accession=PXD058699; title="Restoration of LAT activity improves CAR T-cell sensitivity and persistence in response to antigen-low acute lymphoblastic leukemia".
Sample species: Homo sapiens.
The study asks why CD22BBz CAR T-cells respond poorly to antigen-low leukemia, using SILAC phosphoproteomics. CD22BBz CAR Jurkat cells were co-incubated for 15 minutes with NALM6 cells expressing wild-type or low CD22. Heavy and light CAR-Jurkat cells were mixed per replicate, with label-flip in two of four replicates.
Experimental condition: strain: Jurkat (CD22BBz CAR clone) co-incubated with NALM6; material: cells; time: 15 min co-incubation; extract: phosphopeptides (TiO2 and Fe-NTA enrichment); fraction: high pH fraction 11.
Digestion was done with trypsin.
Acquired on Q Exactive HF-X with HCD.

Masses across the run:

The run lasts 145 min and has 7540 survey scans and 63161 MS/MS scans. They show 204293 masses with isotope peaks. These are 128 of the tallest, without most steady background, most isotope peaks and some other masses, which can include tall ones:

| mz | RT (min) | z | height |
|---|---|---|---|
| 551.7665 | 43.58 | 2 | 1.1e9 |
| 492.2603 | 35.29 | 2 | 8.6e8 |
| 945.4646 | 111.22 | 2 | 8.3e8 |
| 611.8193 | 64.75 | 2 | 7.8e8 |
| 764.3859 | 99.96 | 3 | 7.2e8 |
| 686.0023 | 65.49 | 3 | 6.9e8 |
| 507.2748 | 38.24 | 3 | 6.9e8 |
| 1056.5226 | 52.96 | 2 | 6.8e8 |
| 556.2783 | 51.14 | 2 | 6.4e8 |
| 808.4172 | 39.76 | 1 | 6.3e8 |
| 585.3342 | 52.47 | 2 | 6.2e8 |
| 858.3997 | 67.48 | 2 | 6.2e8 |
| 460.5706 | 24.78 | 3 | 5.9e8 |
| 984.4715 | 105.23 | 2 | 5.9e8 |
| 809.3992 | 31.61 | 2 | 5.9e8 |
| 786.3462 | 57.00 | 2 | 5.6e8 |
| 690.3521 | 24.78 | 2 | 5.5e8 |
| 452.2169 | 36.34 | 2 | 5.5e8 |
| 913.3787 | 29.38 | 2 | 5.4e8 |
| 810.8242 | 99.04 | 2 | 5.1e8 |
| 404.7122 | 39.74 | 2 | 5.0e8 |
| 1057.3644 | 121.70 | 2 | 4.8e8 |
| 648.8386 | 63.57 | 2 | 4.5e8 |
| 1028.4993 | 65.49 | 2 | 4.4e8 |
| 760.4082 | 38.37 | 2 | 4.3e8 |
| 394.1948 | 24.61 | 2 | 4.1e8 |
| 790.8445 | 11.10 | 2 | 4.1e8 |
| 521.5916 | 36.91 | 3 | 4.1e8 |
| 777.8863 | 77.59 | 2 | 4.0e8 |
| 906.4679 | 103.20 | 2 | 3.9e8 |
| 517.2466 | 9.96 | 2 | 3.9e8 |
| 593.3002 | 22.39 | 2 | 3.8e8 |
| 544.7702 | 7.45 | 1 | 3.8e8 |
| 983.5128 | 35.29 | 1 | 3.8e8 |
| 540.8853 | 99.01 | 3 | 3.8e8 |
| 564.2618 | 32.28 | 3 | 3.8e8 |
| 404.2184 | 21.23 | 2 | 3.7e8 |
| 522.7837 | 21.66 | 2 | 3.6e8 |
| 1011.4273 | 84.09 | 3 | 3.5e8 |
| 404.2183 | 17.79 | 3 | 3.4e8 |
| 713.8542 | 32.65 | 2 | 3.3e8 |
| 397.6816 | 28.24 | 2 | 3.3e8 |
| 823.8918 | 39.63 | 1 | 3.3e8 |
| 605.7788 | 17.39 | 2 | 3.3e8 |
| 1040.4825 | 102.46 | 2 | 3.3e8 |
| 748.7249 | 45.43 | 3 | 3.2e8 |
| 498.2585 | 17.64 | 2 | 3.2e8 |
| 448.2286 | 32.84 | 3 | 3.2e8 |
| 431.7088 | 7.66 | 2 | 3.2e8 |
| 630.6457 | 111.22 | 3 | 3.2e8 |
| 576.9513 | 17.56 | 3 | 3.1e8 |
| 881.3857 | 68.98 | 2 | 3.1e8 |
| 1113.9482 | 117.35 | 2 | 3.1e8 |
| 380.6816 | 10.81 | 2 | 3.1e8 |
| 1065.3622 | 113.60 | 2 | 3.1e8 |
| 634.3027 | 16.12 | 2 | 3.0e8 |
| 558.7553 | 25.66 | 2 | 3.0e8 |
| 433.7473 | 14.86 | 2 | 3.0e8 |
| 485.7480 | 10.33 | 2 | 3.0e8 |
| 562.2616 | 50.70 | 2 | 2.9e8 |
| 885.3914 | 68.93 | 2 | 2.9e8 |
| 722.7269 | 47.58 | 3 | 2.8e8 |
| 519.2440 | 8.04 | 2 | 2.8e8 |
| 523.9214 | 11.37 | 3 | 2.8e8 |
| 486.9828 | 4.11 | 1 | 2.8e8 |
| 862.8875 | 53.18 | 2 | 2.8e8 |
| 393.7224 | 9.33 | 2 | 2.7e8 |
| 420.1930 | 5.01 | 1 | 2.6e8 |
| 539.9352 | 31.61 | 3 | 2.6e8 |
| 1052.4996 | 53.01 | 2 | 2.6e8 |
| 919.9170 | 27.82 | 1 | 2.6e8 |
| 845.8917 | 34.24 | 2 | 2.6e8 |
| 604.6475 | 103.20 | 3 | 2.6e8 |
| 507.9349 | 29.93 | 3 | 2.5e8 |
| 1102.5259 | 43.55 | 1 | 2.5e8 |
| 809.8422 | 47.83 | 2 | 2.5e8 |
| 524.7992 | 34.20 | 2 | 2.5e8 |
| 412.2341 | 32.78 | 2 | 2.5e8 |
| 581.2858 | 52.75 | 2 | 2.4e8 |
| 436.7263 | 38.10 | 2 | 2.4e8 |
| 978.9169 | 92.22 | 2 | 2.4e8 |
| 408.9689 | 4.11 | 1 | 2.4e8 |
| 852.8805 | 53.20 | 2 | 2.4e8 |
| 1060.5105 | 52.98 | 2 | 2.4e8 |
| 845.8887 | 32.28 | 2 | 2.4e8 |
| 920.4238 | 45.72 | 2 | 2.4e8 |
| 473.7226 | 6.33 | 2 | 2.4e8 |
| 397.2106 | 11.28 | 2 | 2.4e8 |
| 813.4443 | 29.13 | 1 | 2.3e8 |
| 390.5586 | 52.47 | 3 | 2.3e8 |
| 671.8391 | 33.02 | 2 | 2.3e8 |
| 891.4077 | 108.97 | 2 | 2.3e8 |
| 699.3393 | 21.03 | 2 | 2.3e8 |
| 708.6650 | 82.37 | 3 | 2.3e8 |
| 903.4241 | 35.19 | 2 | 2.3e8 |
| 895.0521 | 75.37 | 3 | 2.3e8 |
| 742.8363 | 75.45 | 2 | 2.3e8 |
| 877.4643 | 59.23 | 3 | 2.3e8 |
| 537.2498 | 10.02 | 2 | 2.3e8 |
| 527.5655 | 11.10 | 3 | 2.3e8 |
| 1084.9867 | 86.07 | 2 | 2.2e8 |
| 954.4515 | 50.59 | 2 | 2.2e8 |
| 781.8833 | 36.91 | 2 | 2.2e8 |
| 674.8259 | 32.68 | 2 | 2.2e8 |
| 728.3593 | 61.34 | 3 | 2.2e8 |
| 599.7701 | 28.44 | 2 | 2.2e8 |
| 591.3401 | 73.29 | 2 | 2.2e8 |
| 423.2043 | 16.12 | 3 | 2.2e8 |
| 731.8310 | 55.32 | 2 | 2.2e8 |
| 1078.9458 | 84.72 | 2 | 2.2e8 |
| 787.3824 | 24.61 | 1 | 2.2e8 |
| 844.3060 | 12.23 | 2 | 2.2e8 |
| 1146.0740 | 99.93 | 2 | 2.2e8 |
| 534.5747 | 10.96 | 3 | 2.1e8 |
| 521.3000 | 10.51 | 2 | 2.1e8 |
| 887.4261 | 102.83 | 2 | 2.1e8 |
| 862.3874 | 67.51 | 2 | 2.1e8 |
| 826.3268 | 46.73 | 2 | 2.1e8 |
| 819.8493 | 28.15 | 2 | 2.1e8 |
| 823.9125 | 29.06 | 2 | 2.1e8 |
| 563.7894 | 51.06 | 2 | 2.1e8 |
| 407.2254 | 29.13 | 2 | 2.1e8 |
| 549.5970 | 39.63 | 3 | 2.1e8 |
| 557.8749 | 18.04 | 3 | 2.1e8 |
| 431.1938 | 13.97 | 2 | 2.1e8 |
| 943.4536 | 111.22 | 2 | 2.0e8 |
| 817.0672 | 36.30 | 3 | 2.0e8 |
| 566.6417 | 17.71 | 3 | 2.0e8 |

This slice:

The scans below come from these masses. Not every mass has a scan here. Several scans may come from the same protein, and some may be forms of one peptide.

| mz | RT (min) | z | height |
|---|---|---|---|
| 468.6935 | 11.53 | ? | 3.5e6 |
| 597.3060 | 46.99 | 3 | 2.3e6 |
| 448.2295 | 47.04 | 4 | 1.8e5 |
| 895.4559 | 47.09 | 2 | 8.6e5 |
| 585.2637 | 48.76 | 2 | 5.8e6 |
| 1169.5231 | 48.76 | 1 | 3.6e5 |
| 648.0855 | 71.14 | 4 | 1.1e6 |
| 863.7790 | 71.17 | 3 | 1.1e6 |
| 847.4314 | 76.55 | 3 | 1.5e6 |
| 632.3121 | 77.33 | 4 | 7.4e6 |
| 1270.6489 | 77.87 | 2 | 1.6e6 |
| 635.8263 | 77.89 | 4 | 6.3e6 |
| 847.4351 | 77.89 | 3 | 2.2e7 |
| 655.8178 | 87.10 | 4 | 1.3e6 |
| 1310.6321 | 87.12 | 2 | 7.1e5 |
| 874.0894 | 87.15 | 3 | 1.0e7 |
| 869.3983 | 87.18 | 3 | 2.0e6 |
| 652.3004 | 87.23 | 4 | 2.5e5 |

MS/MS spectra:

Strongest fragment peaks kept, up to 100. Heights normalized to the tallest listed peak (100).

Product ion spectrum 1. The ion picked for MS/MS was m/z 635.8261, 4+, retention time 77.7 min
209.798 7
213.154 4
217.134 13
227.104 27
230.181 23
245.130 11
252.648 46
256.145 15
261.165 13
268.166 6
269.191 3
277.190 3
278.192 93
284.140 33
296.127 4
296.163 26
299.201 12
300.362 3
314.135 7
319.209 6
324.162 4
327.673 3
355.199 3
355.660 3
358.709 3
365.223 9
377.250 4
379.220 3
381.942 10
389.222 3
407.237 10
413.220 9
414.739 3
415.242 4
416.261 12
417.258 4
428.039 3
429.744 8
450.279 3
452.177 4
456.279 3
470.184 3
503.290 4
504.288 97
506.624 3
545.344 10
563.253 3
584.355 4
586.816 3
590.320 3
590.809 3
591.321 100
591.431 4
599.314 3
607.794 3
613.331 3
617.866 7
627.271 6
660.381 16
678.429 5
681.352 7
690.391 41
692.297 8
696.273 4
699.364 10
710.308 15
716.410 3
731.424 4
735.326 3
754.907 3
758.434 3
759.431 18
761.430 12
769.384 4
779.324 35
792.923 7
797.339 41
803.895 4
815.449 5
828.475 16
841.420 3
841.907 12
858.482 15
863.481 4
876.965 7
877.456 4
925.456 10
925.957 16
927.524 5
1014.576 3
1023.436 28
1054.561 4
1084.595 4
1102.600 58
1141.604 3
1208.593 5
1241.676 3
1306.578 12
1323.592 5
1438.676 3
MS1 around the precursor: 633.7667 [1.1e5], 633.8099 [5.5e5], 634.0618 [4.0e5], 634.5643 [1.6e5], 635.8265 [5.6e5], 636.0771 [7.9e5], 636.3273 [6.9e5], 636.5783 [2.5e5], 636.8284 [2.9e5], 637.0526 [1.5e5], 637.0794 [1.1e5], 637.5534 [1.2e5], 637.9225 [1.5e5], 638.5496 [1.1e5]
Proposed peptides:
* K(+4)PS(ph)PSESPEPWK(+4)PFPAVSPEPR(+6) (prob. 98%)
Protein: Chromosome alignment-maintaining phosphoprotein 1 (CHAMP1, Q96JM3)
Peak annotations:
213.154 → b_2-NH3
217.134 → internal-PF-CO
227.104 → internal-PE
230.181 → b_2
245.130 → internal-PF
252.648 → y_4²⁺
256.145 → internal-PW-CO
261.165 → y_2-NH3
268.166 → internal-PAV
278.192 → y_2
284.140 → internal-PW
296.127 → internal-PSE-H2O
296.163 → y_5²⁺
299.201 → b_3-H3PO4
314.135 → internal-PSE
319.209 → internal-WK(+4)
355.199 → internal-PAVS
355.660 → b_6²⁺
377.250 → internal-K(+4)PF
389.222 → y_3-H2O
407.237 → y_3
413.220 → internal-PFPA
416.261 → internal-PWK(+4)
429.744 → y_8²⁺
504.288 → y_4
506.624 → y_13³⁺
563.253 → b_5-H2O
591.321 → y_5
617.866 → y_11²⁺
660.381 → internal-PWK(+4)PF
690.391 → y_6
692.297 → b_6-H2O
699.364 → b_7-H3PO4
710.308 → b_6
759.431 → y_13²⁺
761.430 → y_7
779.324 → b_7-H2O
792.923 → b_14-H3PO4²⁺
797.339 → b_7
841.907 → b_14²⁺
858.482 → y_8
863.481 → y_15-H2O²⁺
876.965 → b_16-H3PO4²⁺
925.456 → b_9-H3PO4
925.957 → b_16²⁺
1023.436 → b_9
1084.595 → y_10-H2O
1102.600 → y_10
1208.593 → b_11-H3PO4
1306.578 → b_11
1438.676 → b_12

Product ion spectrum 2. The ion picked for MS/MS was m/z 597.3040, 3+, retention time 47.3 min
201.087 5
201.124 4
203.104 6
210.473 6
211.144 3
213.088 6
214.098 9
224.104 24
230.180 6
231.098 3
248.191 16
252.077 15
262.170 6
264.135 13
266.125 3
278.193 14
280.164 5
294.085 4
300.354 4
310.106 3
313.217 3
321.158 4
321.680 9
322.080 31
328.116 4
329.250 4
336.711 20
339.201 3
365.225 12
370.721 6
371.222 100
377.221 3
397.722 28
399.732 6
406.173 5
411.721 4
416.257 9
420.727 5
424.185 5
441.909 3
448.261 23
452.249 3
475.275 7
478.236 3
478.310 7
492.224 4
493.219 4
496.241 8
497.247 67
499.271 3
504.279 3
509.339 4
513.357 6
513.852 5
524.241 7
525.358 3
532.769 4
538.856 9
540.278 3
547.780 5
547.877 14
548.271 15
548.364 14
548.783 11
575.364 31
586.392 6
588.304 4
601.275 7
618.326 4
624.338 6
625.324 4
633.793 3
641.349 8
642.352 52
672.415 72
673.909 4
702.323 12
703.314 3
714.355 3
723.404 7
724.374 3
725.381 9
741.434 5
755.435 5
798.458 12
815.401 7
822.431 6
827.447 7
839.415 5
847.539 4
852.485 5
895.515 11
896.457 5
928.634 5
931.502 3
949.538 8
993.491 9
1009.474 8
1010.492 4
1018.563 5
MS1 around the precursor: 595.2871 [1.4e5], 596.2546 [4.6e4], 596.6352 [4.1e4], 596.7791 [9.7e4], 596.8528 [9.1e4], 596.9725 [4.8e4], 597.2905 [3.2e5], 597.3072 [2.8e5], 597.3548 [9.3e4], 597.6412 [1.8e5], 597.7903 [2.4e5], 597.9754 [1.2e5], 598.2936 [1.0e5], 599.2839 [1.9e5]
Proposed peptides:
* ETDPVK(+4)S(ph)PPLPEHQK(+4) (prob. 98%)
Protein: Chromosome alignment-maintaining phosphoprotein 1 (CHAMP1, Q96JM3)
Peak annotations:
203.104 → a_2
213.088 → b_2-H2O
231.098 → b_2
262.170 → y_2-NH3
321.680 → y_5²⁺
328.116 → b_3-H2O
416.257 → y_3
420.727 → b_8-H3PO4²⁺
475.275 → y_8²⁺
524.241 → b_5-H2O
624.338 → y_5-H2O
625.324 → y_5-NH3
642.352 → y_5
673.909 → y_12-H3PO4²⁺
755.435 → y_6
822.431 → y_14-NH3²⁺
852.485 → y_7
949.538 → y_8
1018.563 → y_9-H3PO4

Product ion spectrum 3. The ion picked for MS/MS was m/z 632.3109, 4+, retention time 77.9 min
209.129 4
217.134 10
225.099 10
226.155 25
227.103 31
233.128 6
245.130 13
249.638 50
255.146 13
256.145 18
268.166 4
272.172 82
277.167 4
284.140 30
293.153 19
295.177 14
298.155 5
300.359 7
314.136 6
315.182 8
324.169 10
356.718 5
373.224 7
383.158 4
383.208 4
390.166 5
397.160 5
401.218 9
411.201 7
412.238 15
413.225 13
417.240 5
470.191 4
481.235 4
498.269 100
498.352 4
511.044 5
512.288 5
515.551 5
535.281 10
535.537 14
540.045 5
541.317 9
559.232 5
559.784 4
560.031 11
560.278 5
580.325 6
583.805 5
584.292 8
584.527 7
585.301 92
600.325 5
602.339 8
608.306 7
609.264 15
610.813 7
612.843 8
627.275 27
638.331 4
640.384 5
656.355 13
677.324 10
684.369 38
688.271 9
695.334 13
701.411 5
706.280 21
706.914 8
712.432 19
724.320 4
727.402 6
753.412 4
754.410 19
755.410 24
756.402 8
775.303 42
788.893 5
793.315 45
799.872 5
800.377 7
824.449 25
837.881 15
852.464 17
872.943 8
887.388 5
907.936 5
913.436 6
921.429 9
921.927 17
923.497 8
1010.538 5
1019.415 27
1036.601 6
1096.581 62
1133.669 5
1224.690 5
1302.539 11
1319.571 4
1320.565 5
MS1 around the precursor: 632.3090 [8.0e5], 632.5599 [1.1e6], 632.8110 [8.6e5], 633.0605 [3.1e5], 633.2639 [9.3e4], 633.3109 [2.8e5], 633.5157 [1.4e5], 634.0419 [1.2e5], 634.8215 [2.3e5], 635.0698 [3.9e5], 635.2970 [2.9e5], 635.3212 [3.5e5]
Proposed peptides:
* KPS(ph)PSESPEPWKPFPAVSPEPR (prob. 98%)
Protein: Chromosome alignment-maintaining phosphoprotein 1 (CHAMP1, Q96JM3)
Peak annotations:
209.129 → b_2-NH3
217.134 → internal-PF-CO
226.155 → b_2
227.103 → internal-PE
245.130 → internal-PF
249.638 → y_4²⁺
255.146 → y_2-NH3
256.145 → internal-PW-CO
268.166 → internal-PAV
272.172 → y_2
284.140 → internal-PW
293.153 → y_5²⁺
295.177 → b_3-H3PO4
314.136 → internal-PSE
315.182 → internal-WK
373.224 → internal-KPF
383.208 → y_3-H2O
397.160 → b_7²⁺
401.218 → y_3
412.238 → internal-PWK
481.235 → y_4-NH3
498.269 → y_4
512.288 → internal-PFPAV
559.232 → b_5-H2O
585.301 → y_5
608.306 → b_6-H3PO4
612.843 → y_11²⁺
638.331 → internal-PEPWK
656.355 → internal-PWKPF
684.369 → y_6
688.271 → b_6-H2O
695.334 → b_7-H3PO4
706.280 → b_6
753.412 → internal-PWKPFP
754.410 → y_13²⁺
755.410 → y_7
775.303 → b_7-H2O
788.893 → b_14-H3PO4²⁺
793.315 → b_7
837.881 → b_14²⁺
852.464 → y_8
872.943 → b_16-H3PO4²⁺
921.429 → b_9-H3PO4
921.927 → b_16²⁺
1019.415 → b_9
1096.581 → y_10
1224.690 → y_11
1302.539 → b_11

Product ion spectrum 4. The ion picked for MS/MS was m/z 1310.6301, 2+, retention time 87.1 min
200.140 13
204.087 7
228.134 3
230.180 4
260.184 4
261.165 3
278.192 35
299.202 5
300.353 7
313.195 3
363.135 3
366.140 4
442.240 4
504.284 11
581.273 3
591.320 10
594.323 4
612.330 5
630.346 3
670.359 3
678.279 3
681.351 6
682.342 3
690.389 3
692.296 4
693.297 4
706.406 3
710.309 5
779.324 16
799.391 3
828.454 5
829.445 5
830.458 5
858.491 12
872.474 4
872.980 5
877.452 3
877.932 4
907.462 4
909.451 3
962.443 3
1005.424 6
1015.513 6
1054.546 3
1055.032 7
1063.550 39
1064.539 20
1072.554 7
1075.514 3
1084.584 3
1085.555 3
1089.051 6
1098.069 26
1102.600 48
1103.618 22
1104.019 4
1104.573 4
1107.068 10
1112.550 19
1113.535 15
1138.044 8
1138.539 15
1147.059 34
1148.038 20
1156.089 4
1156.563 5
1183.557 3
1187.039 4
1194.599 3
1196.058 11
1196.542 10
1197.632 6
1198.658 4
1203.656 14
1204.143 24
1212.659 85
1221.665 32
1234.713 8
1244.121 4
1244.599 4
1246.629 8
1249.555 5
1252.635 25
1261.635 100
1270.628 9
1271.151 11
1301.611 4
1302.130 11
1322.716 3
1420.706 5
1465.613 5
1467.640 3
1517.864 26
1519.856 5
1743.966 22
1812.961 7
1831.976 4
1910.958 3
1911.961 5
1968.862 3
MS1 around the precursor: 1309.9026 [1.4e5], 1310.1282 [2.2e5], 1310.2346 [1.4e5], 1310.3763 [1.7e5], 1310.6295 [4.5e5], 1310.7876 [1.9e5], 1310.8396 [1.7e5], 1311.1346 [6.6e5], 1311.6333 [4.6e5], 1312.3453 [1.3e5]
Compared with scan 1, the neutral mass is about 79.97 Da heavier. Shared peaks include scan 1's b_2, b_6, y_2, y_4, y_5, y_6, y_8 and y_10.
Proposed peptides:
* K(+4)PS(ph)PSES(ph)PEPWK(+4)PFPAVSPEPR(+6) (prob. 98%)
Protein: Chromosome alignment-maintaining phosphoprotein 1 (CHAMP1, Q96JM3)
Peak annotations:
230.180 → b_2
260.184 → y_2-H2O
261.165 → y_2-NH3
278.192 → y_2
299.202 → b_3-H3PO4
504.284 → y_4
581.273 → b_5
591.320 → y_5
612.330 → b_6-H3PO4
690.389 → y_6
692.296 → b_6-H2O
710.309 → b_6
779.324 → b_7-H3PO4
858.491 → y_8
872.474 → y_15²⁺
872.980 → y_15²⁺+i
1005.424 → b_9-H3PO4
1063.550 → y_19-H3PO4²⁺
1084.584 → y_10-H2O
1085.555 → y_10-NH3
1102.600 → y_10
1104.019 → y_19-NH3²⁺
1112.550 → y_19²⁺
1147.059 → y_20-H3PO4²⁺
1187.039 → y_20-H2O²⁺
1196.058 → y_20²⁺
1234.713 → y_11
1261.635 → precursor-H3PO4²⁺
1301.611 → precursor-H2O²⁺
1302.130 → precursor-NH3²⁺
1517.864 → y_13
1743.966 → y_15
1812.961 → y_16-H3PO4
1910.958 → y_16
1911.961 → y_16+i

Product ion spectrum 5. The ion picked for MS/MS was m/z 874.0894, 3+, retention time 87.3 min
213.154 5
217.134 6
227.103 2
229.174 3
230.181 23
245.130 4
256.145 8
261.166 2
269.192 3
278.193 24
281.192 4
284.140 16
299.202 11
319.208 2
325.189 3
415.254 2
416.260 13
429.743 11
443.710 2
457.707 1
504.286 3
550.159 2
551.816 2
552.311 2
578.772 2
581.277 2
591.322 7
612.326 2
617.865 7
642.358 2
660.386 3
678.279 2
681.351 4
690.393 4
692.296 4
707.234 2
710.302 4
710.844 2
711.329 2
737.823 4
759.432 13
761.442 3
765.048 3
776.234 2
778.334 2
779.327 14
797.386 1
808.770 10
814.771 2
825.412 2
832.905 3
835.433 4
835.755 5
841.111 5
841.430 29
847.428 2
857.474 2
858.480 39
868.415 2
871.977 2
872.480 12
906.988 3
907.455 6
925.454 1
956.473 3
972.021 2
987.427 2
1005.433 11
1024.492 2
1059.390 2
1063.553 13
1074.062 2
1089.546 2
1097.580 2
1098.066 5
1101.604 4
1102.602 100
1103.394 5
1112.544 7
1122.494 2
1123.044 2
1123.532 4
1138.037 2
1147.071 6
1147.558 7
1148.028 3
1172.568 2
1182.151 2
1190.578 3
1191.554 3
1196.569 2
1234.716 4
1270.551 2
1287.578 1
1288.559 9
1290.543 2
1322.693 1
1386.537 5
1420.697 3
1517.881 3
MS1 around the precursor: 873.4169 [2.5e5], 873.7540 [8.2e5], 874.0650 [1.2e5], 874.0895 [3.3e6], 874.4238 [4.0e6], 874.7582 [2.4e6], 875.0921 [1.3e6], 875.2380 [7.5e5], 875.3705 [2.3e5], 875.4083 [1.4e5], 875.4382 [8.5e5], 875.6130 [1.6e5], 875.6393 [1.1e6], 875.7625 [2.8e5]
The same neutral mass as scan 4, in a different charge state and at about the same time. The peaks in common include that scan's y_4, y_5, y_6, y_8, y_10, y_11, y_15²⁺ and y_19²⁺.
Proposed peptides:
* K(+4)PS(ph)PSES(ph)PEPWK(+4)PFPAVSPEPR(+6) (prob. 99%)
Protein: Chromosome alignment-maintaining phosphoprotein 1 (CHAMP1, Q96JM3)
Peak annotations:
213.154 → b_2-NH3
217.134 → internal-PF-CO
227.103 → internal-PE
230.181 → b_2
245.130 → internal-PF
256.145 → internal-PW-CO
261.166 → y_2-NH3
278.193 → y_2
284.140 → internal-PW
299.202 → b_3-H3PO4
319.208 → internal-WK(+4)
416.260 → internal-PWK(+4)
429.743 → y_8²⁺
504.286 → y_4
591.322 → y_5
612.326 → b_6-H3PO4
617.865 → y_11²⁺
642.358 → internal-PEPWK(+4)
660.386 → internal-PWK(+4)PF
690.393 → y_6
692.296 → b_6-H2O
707.234 → internal-PSES(ph)PE
710.302 → b_6
710.844 → b_12-H3PO4²⁺
759.432 → y_13²⁺
779.327 → b_7-H3PO4
832.905 → b_14-H3PO4²⁺
841.430 → precursor-H3PO4³⁺
858.480 → y_8
868.415 → precursor-NH3³⁺
872.480 → y_15²⁺
906.988 → y_16-H3PO4²⁺
1005.433 → b_9-H3PO4
1063.553 → y_19-H3PO4²⁺
1102.602 → y_10
1103.394 → b_9
1112.544 → y_19²⁺
1123.044 → b_20-H3PO4²⁺
1234.716 → y_11
1288.559 → b_11-H3PO4
1386.537 → b_11

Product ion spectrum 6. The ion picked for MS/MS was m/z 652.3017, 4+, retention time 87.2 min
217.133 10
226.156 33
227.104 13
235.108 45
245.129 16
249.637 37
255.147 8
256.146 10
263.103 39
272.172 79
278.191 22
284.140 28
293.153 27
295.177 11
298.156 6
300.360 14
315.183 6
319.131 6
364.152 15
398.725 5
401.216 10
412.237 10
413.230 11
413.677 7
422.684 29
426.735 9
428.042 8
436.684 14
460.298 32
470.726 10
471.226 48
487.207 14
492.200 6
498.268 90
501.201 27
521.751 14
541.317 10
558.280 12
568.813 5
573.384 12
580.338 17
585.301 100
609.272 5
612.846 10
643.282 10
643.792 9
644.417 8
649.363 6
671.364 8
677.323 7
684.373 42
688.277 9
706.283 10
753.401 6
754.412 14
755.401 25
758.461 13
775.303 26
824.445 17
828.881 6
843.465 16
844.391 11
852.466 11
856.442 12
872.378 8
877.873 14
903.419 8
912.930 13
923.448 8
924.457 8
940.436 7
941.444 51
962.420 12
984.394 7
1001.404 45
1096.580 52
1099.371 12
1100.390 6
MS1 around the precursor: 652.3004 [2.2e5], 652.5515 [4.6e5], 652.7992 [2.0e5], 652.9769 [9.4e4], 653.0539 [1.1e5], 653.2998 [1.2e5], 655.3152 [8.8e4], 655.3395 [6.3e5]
Compared with scan 3, this peptide measures about 79.96 Da heavier. Shared peaks include that scan's y_5, y_5²⁺, y_6, y_7, y_8, y_10, y_11²⁺ and y_13²⁺. Moved by the same mass, divided by the ion's charge: that scan's b_9 to 1099.371, b_14²⁺ to 877.873.
Proposed peptides:
* KPS(ph)PSES(ph)PEPWKPFPAVSPEPR (prob. 90%)
* KPS(ph)PS(ph)ESPEPWKPFPAVSPEPR (prob. 5%)
The site of the modification is ambiguous.
Protein: Chromosome alignment-maintaining phosphoprotein 1 (CHAMP1, Q96JM3)
Peak annotations (best match):
217.133 → internal-PF-CO
226.156 → b_2
227.104 → internal-PE
245.129 → internal-PF
249.637 → y_4²⁺
255.147 → y_2-NH3
256.146 → internal-PW-CO
272.172 → y_2
284.140 → internal-PW
293.153 → y_5²⁺
295.177 → b_3-H3PO4
315.183 → internal-WK
401.216 → y_3
412.237 → internal-PWK
426.735 → y_8²⁺
436.684 → b_8-H3PO4²⁺
498.268 → y_4
501.201 → b_9-H3PO4²⁺
585.301 → y_5
612.846 → y_11²⁺
677.323 → y_17³⁺
684.373 → y_6
688.277 → b_6-H2O
706.283 → b_6
754.412 → y_13²⁺
755.401 → y_7
775.303 → b_7-H3PO4
828.881 → b_14-H3PO4²⁺
852.466 → y_8
877.873 → b_14²⁺
912.930 → b_16-H3PO4²⁺
1001.404 → b_9-H3PO4
1096.580 → y_10
1099.371 → b_9

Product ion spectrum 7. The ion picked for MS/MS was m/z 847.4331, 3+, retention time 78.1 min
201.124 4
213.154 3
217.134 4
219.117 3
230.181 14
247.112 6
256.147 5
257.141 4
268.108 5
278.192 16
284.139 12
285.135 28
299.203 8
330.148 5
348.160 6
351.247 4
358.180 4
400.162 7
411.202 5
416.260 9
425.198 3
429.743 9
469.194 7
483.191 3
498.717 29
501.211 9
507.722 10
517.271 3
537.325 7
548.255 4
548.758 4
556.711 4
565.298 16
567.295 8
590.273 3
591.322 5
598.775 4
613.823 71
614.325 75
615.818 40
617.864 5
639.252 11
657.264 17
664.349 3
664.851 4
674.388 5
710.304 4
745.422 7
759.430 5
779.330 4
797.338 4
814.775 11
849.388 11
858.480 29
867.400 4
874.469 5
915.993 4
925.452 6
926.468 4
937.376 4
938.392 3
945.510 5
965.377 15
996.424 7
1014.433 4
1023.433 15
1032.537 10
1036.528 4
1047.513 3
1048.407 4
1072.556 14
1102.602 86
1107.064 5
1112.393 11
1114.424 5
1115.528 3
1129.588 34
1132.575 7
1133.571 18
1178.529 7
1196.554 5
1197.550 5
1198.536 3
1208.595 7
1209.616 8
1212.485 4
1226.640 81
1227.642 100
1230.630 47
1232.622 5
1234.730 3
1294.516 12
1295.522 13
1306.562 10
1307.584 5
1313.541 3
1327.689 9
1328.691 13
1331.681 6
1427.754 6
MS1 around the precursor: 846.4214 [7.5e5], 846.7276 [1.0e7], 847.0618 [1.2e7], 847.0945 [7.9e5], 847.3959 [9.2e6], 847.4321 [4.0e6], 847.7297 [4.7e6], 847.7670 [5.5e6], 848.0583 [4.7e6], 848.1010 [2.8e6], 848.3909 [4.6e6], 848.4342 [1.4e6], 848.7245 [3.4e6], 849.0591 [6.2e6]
The same neutral mass as scan 1, in a different charge state and at about the same time. Recurring here: scan 1's b_11, y_2, y_5, y_8, y_8²⁺, y_10, y_11²⁺ and y_13²⁺.
Proposed peptides:
* K(+4)PS(ph)PSESPEPWK(+4)PFPAVSPEPR(+6) (prob. 90%)
Protein: Chromosome alignment-maintaining phosphoprotein 1 (CHAMP1, Q96JM3)
Peak annotations:
213.154 → b_2-NH3
230.181 → b_2
278.192 → y_2
299.203 → b_3-H3PO4
416.260 → internal-PWK(+4)
429.743 → y_8²⁺
591.322 → y_5
617.864 → y_11²⁺
710.304 → b_6
759.430 → y_13²⁺
779.330 → b_7-H2O
797.338 → b_7
814.775 → precursor-H3PO4³⁺
858.480 → y_8
915.993 → y_16²⁺
925.452 → b_9-H3PO4
1023.433 → b_9
1072.556 → y_19²⁺
1102.602 → y_10
1107.064 → y_20-H3PO4²⁺
1208.595 → b_11-H3PO4
1234.730 → y_11
1306.562 → b_11

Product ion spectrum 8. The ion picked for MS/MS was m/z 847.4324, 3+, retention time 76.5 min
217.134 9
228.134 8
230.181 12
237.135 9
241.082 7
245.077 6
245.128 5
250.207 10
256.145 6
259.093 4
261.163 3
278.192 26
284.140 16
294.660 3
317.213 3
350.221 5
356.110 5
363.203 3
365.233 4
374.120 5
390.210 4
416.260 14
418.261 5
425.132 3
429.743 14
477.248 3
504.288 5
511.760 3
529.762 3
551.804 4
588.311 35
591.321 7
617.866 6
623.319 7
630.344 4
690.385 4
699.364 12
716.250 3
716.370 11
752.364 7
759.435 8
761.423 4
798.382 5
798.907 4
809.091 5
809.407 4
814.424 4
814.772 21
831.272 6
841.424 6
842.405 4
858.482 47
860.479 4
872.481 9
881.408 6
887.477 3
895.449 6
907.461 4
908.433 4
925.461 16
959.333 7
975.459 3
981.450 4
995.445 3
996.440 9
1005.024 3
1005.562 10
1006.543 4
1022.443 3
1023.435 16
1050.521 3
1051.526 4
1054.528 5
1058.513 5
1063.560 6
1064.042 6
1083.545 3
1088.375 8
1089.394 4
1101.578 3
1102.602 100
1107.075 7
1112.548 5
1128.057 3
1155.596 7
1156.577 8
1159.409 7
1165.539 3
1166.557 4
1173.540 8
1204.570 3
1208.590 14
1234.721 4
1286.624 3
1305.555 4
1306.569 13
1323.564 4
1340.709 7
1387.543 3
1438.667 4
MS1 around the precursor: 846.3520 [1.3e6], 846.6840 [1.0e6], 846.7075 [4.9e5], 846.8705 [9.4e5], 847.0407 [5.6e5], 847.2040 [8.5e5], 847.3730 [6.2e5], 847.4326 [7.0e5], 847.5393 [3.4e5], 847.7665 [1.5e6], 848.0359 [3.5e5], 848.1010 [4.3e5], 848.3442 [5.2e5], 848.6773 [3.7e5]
Same neutral mass as scan 1, in a different charge state. A modification may sit on another residue here, which would move the fragments between the two sites. The peaks in common include scan 1's y_5, y_6, y_7, y_8, y_8²⁺, y_10, y_11²⁺ and y_13²⁺.
Proposed peptides:
* K(+4)PSPSES(ph)PEPWK(+4)PFPAVSPEPR(+6) (prob. 95%)
Protein: Chromosome alignment-maintaining phosphoprotein 1 (CHAMP1, Q96JM3)
Peak annotations:
217.134 → internal-PF-CO
230.181 → b_2
245.128 → internal-PF
256.145 → internal-PW-CO
261.163 → y_2-NH3
278.192 → y_2
284.140 → internal-PW
317.213 → b_3
390.210 → y_3-NH3
416.260 → internal-PWK(+4)
429.743 → y_8²⁺
504.288 → y_4
511.760 → b_10-H3PO4²⁺
551.804 → y_10²⁺
591.321 → y_5
617.866 → y_11²⁺
630.344 → b_6
690.385 → y_6
699.364 → b_7-H3PO4
759.435 → y_13²⁺
761.423 → y_7
814.772 → precursor-H3PO4³⁺
841.424 → precursor-H2O³⁺
858.482 → y_8
872.481 → y_15²⁺
925.461 → b_9-H3PO4
995.445 → a_9
1023.435 → b_9
1058.513 → b_19-H2O²⁺
1063.560 → y_19-H3PO4²⁺
1102.602 → y_10
1107.075 → y_20-H3PO4²⁺
1112.548 → y_19²⁺
1155.596 → y_21-H3PO4²⁺
1204.570 → y_21²⁺
1208.590 → b_11-H3PO4
1234.721 → y_11
1306.569 → b_11
1340.709 → b_12-H3PO4

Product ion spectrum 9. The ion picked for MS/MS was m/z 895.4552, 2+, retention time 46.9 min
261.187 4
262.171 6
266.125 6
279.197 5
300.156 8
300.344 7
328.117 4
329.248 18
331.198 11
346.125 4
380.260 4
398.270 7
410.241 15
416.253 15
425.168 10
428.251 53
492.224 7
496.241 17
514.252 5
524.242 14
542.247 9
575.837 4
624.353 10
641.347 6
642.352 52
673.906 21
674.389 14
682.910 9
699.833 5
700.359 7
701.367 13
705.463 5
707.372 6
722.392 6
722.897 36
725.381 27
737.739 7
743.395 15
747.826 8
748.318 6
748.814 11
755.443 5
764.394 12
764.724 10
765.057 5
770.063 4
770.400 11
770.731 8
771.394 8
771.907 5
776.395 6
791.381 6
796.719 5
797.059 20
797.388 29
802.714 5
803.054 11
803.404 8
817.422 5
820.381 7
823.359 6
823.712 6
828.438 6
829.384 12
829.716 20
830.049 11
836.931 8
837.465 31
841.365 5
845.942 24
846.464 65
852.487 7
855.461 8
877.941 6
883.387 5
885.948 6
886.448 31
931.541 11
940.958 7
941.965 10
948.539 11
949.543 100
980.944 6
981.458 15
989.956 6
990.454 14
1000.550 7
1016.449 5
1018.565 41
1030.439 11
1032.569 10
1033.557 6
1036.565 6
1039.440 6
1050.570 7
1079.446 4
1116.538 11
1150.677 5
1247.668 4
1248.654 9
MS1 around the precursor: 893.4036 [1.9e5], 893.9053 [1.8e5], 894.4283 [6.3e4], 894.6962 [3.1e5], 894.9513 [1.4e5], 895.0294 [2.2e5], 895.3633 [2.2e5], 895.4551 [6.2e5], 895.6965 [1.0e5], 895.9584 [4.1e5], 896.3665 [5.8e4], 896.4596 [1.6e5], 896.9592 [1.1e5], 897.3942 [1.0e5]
Same neutral mass as scan 2, in a different charge state and at about the same time. The peaks in common include that scan's y_3, y_5, y_6, y_7 and y_8.
Proposed peptides:
* ETDPVK(+4)S(ph)PPLPEHQK(+4) (prob. 99%)
Protein: Chromosome alignment-maintaining phosphoprotein 1 (CHAMP1, Q96JM3)
Peak annotations:
261.187 → y_2-H2O
262.171 → y_2-NH3
266.125 → internal-HQ
279.197 → y_2
328.117 → b_3-H2O
329.248 → internal-PVK(+4)
346.125 → b_3
416.253 → y_3
425.168 → b_4-H2O
492.224 → internal-PEHQ
514.252 → a_5
542.247 → b_5
642.352 → y_5
673.906 → y_12-H3PO4²⁺
707.372 → b_13-H3PO4²⁺
722.897 → y_12²⁺
743.395 → b_7-H3PO4
755.443 → y_6
771.394 → b_14-H3PO4²⁺
820.381 → b_14²⁺
823.359 → b_7-H2O
841.365 → b_7
846.464 → precursor-H3PO4²⁺
852.487 → y_7
886.448 → precursor-H2O²⁺
949.543 → y_8
1018.565 → y_9-H3PO4
1050.570 → b_10-H3PO4
1116.538 → y_9
1150.677 → y_10-H3PO4
1248.654 → y_10

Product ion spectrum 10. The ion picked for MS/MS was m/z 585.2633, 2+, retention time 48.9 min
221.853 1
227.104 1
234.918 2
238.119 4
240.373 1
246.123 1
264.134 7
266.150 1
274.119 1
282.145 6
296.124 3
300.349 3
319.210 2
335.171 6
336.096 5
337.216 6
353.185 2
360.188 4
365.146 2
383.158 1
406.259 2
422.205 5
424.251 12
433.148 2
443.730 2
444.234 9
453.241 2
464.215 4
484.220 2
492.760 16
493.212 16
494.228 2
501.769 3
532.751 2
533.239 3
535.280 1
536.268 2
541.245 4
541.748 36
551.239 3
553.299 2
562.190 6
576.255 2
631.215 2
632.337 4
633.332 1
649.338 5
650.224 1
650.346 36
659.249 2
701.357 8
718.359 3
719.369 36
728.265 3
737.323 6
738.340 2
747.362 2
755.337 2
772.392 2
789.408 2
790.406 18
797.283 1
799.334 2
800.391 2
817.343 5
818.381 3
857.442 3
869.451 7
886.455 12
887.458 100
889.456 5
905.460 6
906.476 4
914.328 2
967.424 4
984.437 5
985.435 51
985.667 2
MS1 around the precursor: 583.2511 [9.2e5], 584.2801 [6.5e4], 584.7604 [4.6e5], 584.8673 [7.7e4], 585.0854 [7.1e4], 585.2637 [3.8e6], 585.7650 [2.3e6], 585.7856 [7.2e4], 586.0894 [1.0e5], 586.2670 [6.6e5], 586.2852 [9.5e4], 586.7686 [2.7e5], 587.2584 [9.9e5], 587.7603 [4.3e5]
Proposed peptides:
* SPPAS(ph)PESWK(+4) (prob. 99%)
Protein: Chromosome alignment-maintaining phosphoprotein 1 (CHAMP1, Q96JM3)
Peak annotations:
227.104 → internal-PE
246.123 → internal-SW-CO
264.134 → b_3-H2O
266.150 → internal-PPA
274.119 → internal-SW
282.145 → b_3
319.210 → y_2-H2O
335.171 → b_4-H2O
336.096 → internal-PAS(ph)
337.216 → y_2
353.185 → b_4
360.188 → y_6-H3PO4²⁺
422.205 → b_5-H3PO4
424.251 → y_3
433.148 → internal-PPAS(ph)
444.234 → y_8-H3PO4²⁺
484.220 → y_8-H2O²⁺
492.760 → y_9-H3PO4²⁺
533.239 → y_9-NH3²⁺
535.280 → y_4-H2O
536.268 → precursor-H3PO4²⁺
541.748 → y_9²⁺
553.299 → y_4
562.190 → internal-PAS(ph)PE
576.255 → precursor-H2O²⁺
632.337 → y_5-H2O
650.346 → y_5
659.249 → internal-PPAS(ph)PE
719.369 → y_6-H3PO4
728.265 → b_7-H2O
790.406 → y_7-H3PO4
799.334 → y_6-H2O
817.343 → y_6
887.458 → y_8-H3PO4
967.424 → y_8-H2O
985.435 → y_8

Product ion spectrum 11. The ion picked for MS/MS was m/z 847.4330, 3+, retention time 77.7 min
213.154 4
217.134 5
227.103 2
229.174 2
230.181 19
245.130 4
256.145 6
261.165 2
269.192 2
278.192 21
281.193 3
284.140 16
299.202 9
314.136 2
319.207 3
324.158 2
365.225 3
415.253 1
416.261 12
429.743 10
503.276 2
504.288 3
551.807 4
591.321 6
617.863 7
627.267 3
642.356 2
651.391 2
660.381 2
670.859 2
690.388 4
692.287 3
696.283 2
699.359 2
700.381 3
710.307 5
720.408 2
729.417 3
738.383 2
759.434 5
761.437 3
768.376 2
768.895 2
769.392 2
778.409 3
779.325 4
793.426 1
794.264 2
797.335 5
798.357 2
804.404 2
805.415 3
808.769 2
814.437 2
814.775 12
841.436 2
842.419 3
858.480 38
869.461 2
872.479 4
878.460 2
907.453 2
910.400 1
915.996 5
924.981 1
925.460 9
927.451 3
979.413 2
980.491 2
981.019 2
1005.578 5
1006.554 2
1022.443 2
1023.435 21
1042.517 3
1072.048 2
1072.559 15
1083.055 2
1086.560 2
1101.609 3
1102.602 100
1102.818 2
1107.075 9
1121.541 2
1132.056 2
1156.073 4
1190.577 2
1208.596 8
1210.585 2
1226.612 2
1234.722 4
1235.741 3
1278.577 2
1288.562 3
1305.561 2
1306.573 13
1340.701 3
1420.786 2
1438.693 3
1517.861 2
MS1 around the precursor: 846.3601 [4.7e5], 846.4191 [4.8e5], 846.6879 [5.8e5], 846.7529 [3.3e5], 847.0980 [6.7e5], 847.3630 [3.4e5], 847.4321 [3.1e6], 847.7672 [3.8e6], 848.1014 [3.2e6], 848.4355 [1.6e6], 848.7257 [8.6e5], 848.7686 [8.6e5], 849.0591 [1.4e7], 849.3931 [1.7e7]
Same precursor as scan 7 and at about the same time. The peaks in common include scan 7's y_8, y_8²⁺, y_10, y_11, y_11²⁺, y_13²⁺, y_16²⁺ and y_19²⁺.
Proposed peptides:
* K(+4)PS(ph)PSESPEPWK(+4)PFPAVSPEPR(+6) (prob. 98%)
Protein: Chromosome alignment-maintaining phosphoprotein 1 (CHAMP1, Q96JM3)
Peak annotations:
213.154 → b_2-NH3
217.134 → internal-PF-CO
227.103 → internal-PE
230.181 → b_2
245.130 → internal-PF
256.145 → internal-PW-CO
261.165 → y_2-NH3
278.192 → y_2
284.140 → internal-PW
299.202 → b_3-H3PO4
314.136 → internal-PSE
319.207 → internal-WK(+4)
324.158 → internal-PEP
416.261 → internal-PWK(+4)
429.743 → y_8²⁺
503.276 → y_9²⁺
504.288 → y_4
551.807 → y_10²⁺
591.321 → y_5
617.863 → y_11²⁺
627.267 → internal-PSESPE
642.356 → internal-PEPWK(+4)
660.381 → internal-PWK(+4)PF
670.859 → b_12-H3PO4²⁺
690.388 → y_6
699.359 → b_7-H3PO4
710.307 → b_6
759.434 → y_13²⁺
768.376 → b_13²⁺
779.325 → b_7-H2O
797.335 → b_7
814.775 → precursor-H3PO4³⁺
841.436 → precursor-H2O³⁺
858.480 → y_8
872.479 → y_15²⁺
915.996 → y_16²⁺
925.460 → b_9-H3PO4
1023.435 → b_9
1072.559 → y_19²⁺
1083.055 → b_20-H3PO4²⁺
1102.602 → y_10
1107.075 → y_20-H3PO4²⁺
1132.056 → b_20²⁺
1208.596 → b_11-H3PO4
1234.722 → y_11
1278.577 → a_11
1288.562 → b_11-H2O
1306.573 → b_11
1340.701 → b_12-H3PO4
1420.786 → y_12
1438.693 → b_12
1517.861 → y_13

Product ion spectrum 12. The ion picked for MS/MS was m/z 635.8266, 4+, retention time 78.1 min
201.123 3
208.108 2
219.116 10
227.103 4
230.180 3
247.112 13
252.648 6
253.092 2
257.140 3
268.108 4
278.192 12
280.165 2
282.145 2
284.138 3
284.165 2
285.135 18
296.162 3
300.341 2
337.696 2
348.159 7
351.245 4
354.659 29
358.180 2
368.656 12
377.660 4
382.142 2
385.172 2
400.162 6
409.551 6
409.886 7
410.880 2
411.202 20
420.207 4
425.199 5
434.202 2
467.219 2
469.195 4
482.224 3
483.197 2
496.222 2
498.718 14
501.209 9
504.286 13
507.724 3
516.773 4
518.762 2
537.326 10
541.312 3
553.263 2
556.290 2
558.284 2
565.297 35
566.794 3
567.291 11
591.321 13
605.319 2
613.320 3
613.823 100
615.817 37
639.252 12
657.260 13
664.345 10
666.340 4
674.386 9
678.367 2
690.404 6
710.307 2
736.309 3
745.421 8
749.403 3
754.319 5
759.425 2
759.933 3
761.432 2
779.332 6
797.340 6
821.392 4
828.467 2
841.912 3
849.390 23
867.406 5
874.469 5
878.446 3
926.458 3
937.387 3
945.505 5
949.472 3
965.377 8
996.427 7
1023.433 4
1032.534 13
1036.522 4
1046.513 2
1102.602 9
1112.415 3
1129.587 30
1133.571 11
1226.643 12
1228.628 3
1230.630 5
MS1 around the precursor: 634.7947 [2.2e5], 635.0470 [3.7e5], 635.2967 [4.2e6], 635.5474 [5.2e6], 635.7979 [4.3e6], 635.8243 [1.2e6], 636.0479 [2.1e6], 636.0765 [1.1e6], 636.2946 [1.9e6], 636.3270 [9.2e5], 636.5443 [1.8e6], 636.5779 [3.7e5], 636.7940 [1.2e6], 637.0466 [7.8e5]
Proposed peptides:
* K(+4)PS(ph)PSESPEPWK(+4)PFPAVSPEPR(+6) (prob. 50%)
* K(+4)PSPS(ph)ESPEPWK(+4)PFPAVSPEPR(+6) (prob. 10%)
The site of the modification is ambiguous.
Protein: Chromosome alignment-maintaining phosphoprotein 1 (CHAMP1, Q96JM3), if the peptide is right
Peak annotations (best match):
230.180 → b_2
252.648 → y_4²⁺
278.192 → y_2
296.162 → y_5²⁺
504.286 → y_4
591.321 → y_5
710.307 → b_6
759.425 → y_13²⁺
759.933 → y_13²⁺+i
761.432 → y_7
779.332 → b_7-H2O
797.340 → b_7
841.912 → b_14²⁺
1023.433 → b_9
1102.602 → y_10

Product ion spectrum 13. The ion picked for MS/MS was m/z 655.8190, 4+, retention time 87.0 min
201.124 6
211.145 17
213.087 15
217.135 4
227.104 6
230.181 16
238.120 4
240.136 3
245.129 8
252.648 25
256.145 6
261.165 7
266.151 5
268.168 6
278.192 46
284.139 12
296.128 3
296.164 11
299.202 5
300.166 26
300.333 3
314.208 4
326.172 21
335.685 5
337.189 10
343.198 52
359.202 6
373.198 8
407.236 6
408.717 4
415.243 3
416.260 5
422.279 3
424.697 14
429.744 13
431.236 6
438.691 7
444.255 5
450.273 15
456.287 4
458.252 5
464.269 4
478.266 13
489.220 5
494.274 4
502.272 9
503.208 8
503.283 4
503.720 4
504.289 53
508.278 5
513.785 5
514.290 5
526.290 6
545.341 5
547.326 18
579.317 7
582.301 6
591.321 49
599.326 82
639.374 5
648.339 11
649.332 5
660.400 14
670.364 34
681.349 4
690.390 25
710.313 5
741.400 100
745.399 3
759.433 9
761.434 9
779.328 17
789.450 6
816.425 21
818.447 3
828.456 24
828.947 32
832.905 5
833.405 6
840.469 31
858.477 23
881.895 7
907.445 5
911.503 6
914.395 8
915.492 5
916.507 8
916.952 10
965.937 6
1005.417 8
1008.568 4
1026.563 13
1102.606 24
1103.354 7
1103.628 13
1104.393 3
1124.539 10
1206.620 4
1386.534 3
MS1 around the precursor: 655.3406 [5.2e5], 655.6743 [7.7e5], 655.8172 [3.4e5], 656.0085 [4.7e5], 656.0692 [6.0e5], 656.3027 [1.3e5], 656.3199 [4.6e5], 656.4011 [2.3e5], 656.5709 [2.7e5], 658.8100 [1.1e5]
The same neutral mass as scan 5, at another charge and at about the same time. Recurring here: scan 5's y_2, y_4, y_5, y_6, y_8, y_8²⁺, y_10 and y_13²⁺.
Proposed peptides:
* K(+4)PS(ph)PSES(ph)PEPWK(+4)PFPAVSPEPR(+6) (prob. 90%)
* K(+4)PSPS(ph)ES(ph)PEPWK(+4)PFPAVSPEPR(+6) (prob. 5%)
The site of the modification is ambiguous.
Protein: Chromosome alignment-maintaining phosphoprotein 1 (CHAMP1, Q96JM3)
Peak annotations (best match):
230.181 → b_2
252.648 → y_4²⁺
261.165 → y_2-NH3
268.168 → internal-PAV
278.192 → y_2
296.164 → y_5²⁺
299.202 → b_3-H3PO4
337.189 → y_6-NH3²⁺
407.236 → y_3
416.260 → internal-PWK(+4)
429.744 → y_8²⁺
438.691 → b_8-H3PO4²⁺
494.274 → y_9-H2O²⁺
503.283 → y_9²⁺
504.289 → y_4
591.321 → y_5
690.390 → y_6
710.313 → b_6
759.433 → y_13²⁺
761.434 → y_7
779.328 → b_7-H3PO4
832.905 → b_14-H3PO4²⁺
833.405 → b_14-H3PO4²⁺+i
840.469 → y_8-H2O
858.477 → y_8
881.895 → b_14²⁺
916.952 → b_16-H3PO4²⁺
965.937 → b_16²⁺
1005.417 → b_9-H3PO4
1102.606 → y_10
1386.534 → b_11

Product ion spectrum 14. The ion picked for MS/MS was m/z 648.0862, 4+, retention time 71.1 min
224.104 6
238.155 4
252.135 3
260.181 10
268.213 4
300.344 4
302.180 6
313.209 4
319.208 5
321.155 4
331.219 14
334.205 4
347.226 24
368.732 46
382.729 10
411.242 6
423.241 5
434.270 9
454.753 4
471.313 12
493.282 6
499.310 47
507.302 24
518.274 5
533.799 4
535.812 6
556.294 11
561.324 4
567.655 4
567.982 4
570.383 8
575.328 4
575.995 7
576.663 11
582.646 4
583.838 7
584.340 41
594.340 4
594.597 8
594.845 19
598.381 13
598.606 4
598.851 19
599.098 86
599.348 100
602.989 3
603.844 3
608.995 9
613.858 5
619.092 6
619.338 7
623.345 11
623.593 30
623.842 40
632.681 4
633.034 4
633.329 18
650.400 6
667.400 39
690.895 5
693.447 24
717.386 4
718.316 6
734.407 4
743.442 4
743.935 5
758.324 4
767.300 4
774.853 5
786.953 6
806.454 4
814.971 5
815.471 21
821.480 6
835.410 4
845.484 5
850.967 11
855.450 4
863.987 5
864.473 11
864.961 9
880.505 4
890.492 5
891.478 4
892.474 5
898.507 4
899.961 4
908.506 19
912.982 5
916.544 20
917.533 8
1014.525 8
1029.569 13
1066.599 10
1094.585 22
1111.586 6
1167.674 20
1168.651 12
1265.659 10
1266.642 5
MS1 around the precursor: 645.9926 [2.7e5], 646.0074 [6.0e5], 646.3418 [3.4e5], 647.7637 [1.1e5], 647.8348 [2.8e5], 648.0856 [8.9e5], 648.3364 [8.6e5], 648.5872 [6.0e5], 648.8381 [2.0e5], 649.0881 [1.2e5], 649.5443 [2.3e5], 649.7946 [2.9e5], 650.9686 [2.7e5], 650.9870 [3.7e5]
Proposed peptides:
* R(+6)PAPAVS(ph)PGSWK(+4)PGPPGS(ph)PR(+6)PWK(+4) (prob. 99%)
Protein: Chromosome alignment-maintaining phosphoprotein 1 (CHAMP1, Q96JM3)
Peak annotations:
252.135 → internal-PGP
260.181 → b_2
313.209 → b_3-H2O
319.208 → y_2-H2O
331.219 → b_3
334.205 → b_7-H3PO4²⁺
347.226 → y_5²⁺
382.729 → b_8-H3PO4²⁺
411.242 → b_4-NH3
434.270 → y_3
454.753 → b_10-H3PO4²⁺
471.313 → a_5
499.310 → b_5
507.302 → y_9-H3PO4²⁺
535.812 → y_10-H3PO4²⁺
556.294 → y_9²⁺
570.383 → a_6
584.340 → y_11-H3PO4²⁺
598.381 → b_6
608.995 → y_16³⁺
613.858 → b_12-H3PO4²⁺
623.593 → precursor-H3PO4⁴⁺
623.842 → precursor-H3PO4⁴⁺+i
633.329 → y_11²⁺
650.400 → y_12-H3PO4²⁺
667.400 → b_7-H3PO4
690.895 → b_14-H3PO4²⁺
693.447 → y_5
743.442 → y_13-H3PO4²⁺
786.953 → y_14-H3PO4²⁺
815.471 → y_15-H3PO4²⁺
821.480 → b_9-H3PO4
855.450 → y_15-H2O²⁺
863.987 → y_16-H3PO4²⁺
864.473 → y_15²⁺
899.961 → b_18-H3PO4²⁺
908.506 → b_10-H3PO4
912.982 → y_16²⁺
916.544 → y_8-H3PO4
1014.525 → y_8
1094.585 → b_11-H3PO4
1111.586 → y_9
1167.674 → y_11-H3PO4
1265.659 → y_11

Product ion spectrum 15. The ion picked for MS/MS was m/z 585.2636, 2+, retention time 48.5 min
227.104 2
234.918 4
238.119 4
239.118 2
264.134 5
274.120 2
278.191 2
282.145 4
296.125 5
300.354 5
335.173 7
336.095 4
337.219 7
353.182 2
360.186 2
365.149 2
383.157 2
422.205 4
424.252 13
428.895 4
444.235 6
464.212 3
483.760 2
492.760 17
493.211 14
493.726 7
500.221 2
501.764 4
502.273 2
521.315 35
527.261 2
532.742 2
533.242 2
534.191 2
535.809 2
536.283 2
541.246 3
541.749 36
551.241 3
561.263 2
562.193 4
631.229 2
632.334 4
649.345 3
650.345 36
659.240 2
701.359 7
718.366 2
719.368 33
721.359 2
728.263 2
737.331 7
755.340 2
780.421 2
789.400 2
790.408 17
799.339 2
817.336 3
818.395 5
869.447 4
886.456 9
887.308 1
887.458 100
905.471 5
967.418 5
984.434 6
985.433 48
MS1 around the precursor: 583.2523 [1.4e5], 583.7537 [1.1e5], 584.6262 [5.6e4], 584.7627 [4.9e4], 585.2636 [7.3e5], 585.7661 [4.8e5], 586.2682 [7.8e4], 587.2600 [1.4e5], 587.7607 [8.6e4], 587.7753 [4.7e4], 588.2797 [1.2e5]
Same precursor as scan 10 and at about the same time. Shared peaks include that scan's b_3, b_4, y_2, y_3, y_5, y_6, y_8 and y_9²⁺.
Proposed peptides:
* SPPAS(ph)PESWK(+4) (prob. 99%)
Protein: Chromosome alignment-maintaining phosphoprotein 1 (CHAMP1, Q96JM3)
Peak annotations:
227.104 → internal-PE
264.134 → b_3-H2O
274.120 → internal-SW
282.145 → b_3
335.173 → b_4-H2O
336.095 → internal-PAS(ph)
337.219 → y_2
353.182 → b_4
360.186 → y_6-H3PO4²⁺
422.205 → b_5-H3PO4
424.252 → y_3
444.235 → y_8-H3PO4²⁺
492.760 → y_9-H3PO4²⁺
493.211 → y_8²⁺
532.742 → y_9-H2O²⁺
533.242 → y_9-NH3²⁺
536.283 → precursor-H3PO4²⁺
541.749 → y_9²⁺
562.193 → internal-PAS(ph)PE
632.334 → y_5-H2O
650.345 → y_5
659.240 → internal-PPAS(ph)PE
719.368 → y_6-H3PO4
728.263 → b_7-H2O
790.408 → y_7-H3PO4
799.339 → y_6-H2O
817.336 → y_6
887.458 → y_8-H3PO4
967.418 → y_8-H2O
985.433 → y_8

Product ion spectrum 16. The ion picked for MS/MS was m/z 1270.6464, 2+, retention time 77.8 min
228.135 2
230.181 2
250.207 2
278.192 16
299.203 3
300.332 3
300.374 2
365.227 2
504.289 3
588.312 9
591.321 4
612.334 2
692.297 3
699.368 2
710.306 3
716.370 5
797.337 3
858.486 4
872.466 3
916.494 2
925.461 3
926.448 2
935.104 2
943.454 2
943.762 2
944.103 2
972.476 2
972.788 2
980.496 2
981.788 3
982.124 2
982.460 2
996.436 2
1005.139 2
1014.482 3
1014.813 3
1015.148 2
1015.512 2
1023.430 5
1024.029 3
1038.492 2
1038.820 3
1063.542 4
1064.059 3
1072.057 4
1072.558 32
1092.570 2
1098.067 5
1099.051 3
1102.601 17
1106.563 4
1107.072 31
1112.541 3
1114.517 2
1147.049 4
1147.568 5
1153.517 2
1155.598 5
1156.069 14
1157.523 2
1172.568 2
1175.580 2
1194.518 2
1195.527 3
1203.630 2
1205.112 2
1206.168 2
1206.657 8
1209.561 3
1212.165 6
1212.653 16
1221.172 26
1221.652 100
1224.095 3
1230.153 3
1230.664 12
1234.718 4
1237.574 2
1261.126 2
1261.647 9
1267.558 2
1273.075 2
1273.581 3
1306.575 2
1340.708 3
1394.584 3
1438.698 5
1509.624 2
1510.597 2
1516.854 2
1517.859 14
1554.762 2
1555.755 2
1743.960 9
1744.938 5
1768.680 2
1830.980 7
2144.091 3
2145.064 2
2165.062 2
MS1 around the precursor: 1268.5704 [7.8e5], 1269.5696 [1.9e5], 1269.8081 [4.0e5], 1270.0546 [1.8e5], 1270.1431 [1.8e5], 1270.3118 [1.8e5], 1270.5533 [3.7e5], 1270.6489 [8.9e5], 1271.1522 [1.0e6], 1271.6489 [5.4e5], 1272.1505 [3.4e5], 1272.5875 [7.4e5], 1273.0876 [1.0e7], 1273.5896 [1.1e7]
The same neutral mass as scan 7, at another charge and at about the same time. Recurring here: scan 7's b_9, b_11, y_2, y_5, y_8, y_10, y_11 and y_19²⁺.
Proposed peptides:
* K(+4)PS(ph)PSESPEPWK(+4)PFPAVSPEPR(+6) (prob. 98%)
Protein: Chromosome alignment-maintaining phosphoprotein 1 (CHAMP1, Q96JM3)
Peak annotations:
230.181 → b_2
278.192 → y_2
299.203 → b_3-H3PO4
504.289 → y_4
591.321 → y_5
612.334 → b_6-H3PO4
692.297 → b_6-H2O
699.368 → b_7-H3PO4
710.306 → b_6
797.337 → b_7
858.486 → y_8
872.466 → y_15²⁺
925.461 → b_9-H3PO4
980.496 → y_17²⁺
1015.512 → y_18-NH3²⁺
1023.430 → b_9
1024.029 → y_18²⁺
1063.542 → y_19-H2O²⁺
1064.059 → y_19-NH3²⁺
1072.558 → y_19²⁺
1102.601 → y_10
1107.072 → y_20-H3PO4²⁺
1147.049 → y_20-H2O²⁺
1155.598 → y_21-H3PO4²⁺
1156.069 → y_20²⁺
1221.652 → precursor-H3PO4²⁺
1234.718 → y_11
1261.647 → precursor-H2O²⁺
1306.575 → b_11
1340.708 → b_12-H3PO4
1438.698 → b_12
1517.859 → y_13
1743.960 → y_15
1830.980 → y_16
2144.091 → y_19

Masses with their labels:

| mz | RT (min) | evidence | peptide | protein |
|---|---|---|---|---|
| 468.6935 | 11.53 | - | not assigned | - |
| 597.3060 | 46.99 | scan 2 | ETDPVK(+4)S(ph)PPLPEHQK(+4) | CHAMP1 |
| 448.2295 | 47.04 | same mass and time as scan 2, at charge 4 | ETDPVK(+4)S(ph)PPLPEHQK(+4) | CHAMP1 |
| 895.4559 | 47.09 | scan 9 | ETDPVK(+4)S(ph)PPLPEHQK(+4) | CHAMP1 |
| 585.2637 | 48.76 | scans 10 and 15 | SPPAS(ph)PESWK(+4) | CHAMP1 |
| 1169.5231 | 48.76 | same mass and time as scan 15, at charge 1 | SPPAS(ph)PESWK(+4) | CHAMP1 |
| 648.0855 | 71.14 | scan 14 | R(+6)PAPAVS(ph)PGSWK(+4)PGPPGS(ph)PR(+6)PWK(+4) | CHAMP1 |
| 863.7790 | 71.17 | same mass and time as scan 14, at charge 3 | R(+6)PAPAVS(ph)PGSWK(+4)PGPPGS(ph)PR(+6)PWK(+4) | CHAMP1 |
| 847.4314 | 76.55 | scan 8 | K(+4)PSPSES(ph)PEPWK(+4)PFPAVSPEPR(+6) | CHAMP1 |
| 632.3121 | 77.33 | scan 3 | KPS(ph)PSESPEPWKPFPAVSPEPR | CHAMP1 |
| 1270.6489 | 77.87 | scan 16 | K(+4)PS(ph)PSESPEPWK(+4)PFPAVSPEPR(+6) | CHAMP1 |
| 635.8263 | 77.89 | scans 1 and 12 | K(+4)PS(ph)PSESPEPWK(+4)PFPAVSPEPR(+6) | CHAMP1 |
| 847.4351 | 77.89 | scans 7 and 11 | K(+4)PS(ph)PSESPEPWK(+4)PFPAVSPEPR(+6) | CHAMP1 |
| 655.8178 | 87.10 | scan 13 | K(+4)PS(ph)PSES(ph)PEPWK(+4)PFPAVSPEPR(+6) (site uncertain) | CHAMP1 |
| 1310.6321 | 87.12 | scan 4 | K(+4)PS(ph)PSES(ph)PEPWK(+4)PFPAVSPEPR(+6) | CHAMP1 |
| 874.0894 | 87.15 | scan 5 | K(+4)PS(ph)PSES(ph)PEPWK(+4)PFPAVSPEPR(+6) | CHAMP1 |
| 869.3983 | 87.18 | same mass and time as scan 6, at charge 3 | KPS(ph)PSES(ph)PEPWKPFPAVSPEPR (site uncertain) | CHAMP1 |
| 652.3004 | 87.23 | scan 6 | KPS(ph)PSES(ph)PEPWKPFPAVSPEPR (site uncertain) | CHAMP1 |

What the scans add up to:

- Scans 1, 2, 3, 4, 5, 6, 7, 8, 9, 10, 11, 13, 14, 15 and 16: 4 peptides of Chromosome alignment-maintaining phosphoprotein 1 (CHAMP1, Q96JM3). These scans cover residues 102-116, 280-324 and 382-391 of its 812 residues. Scan 12 may belong here too.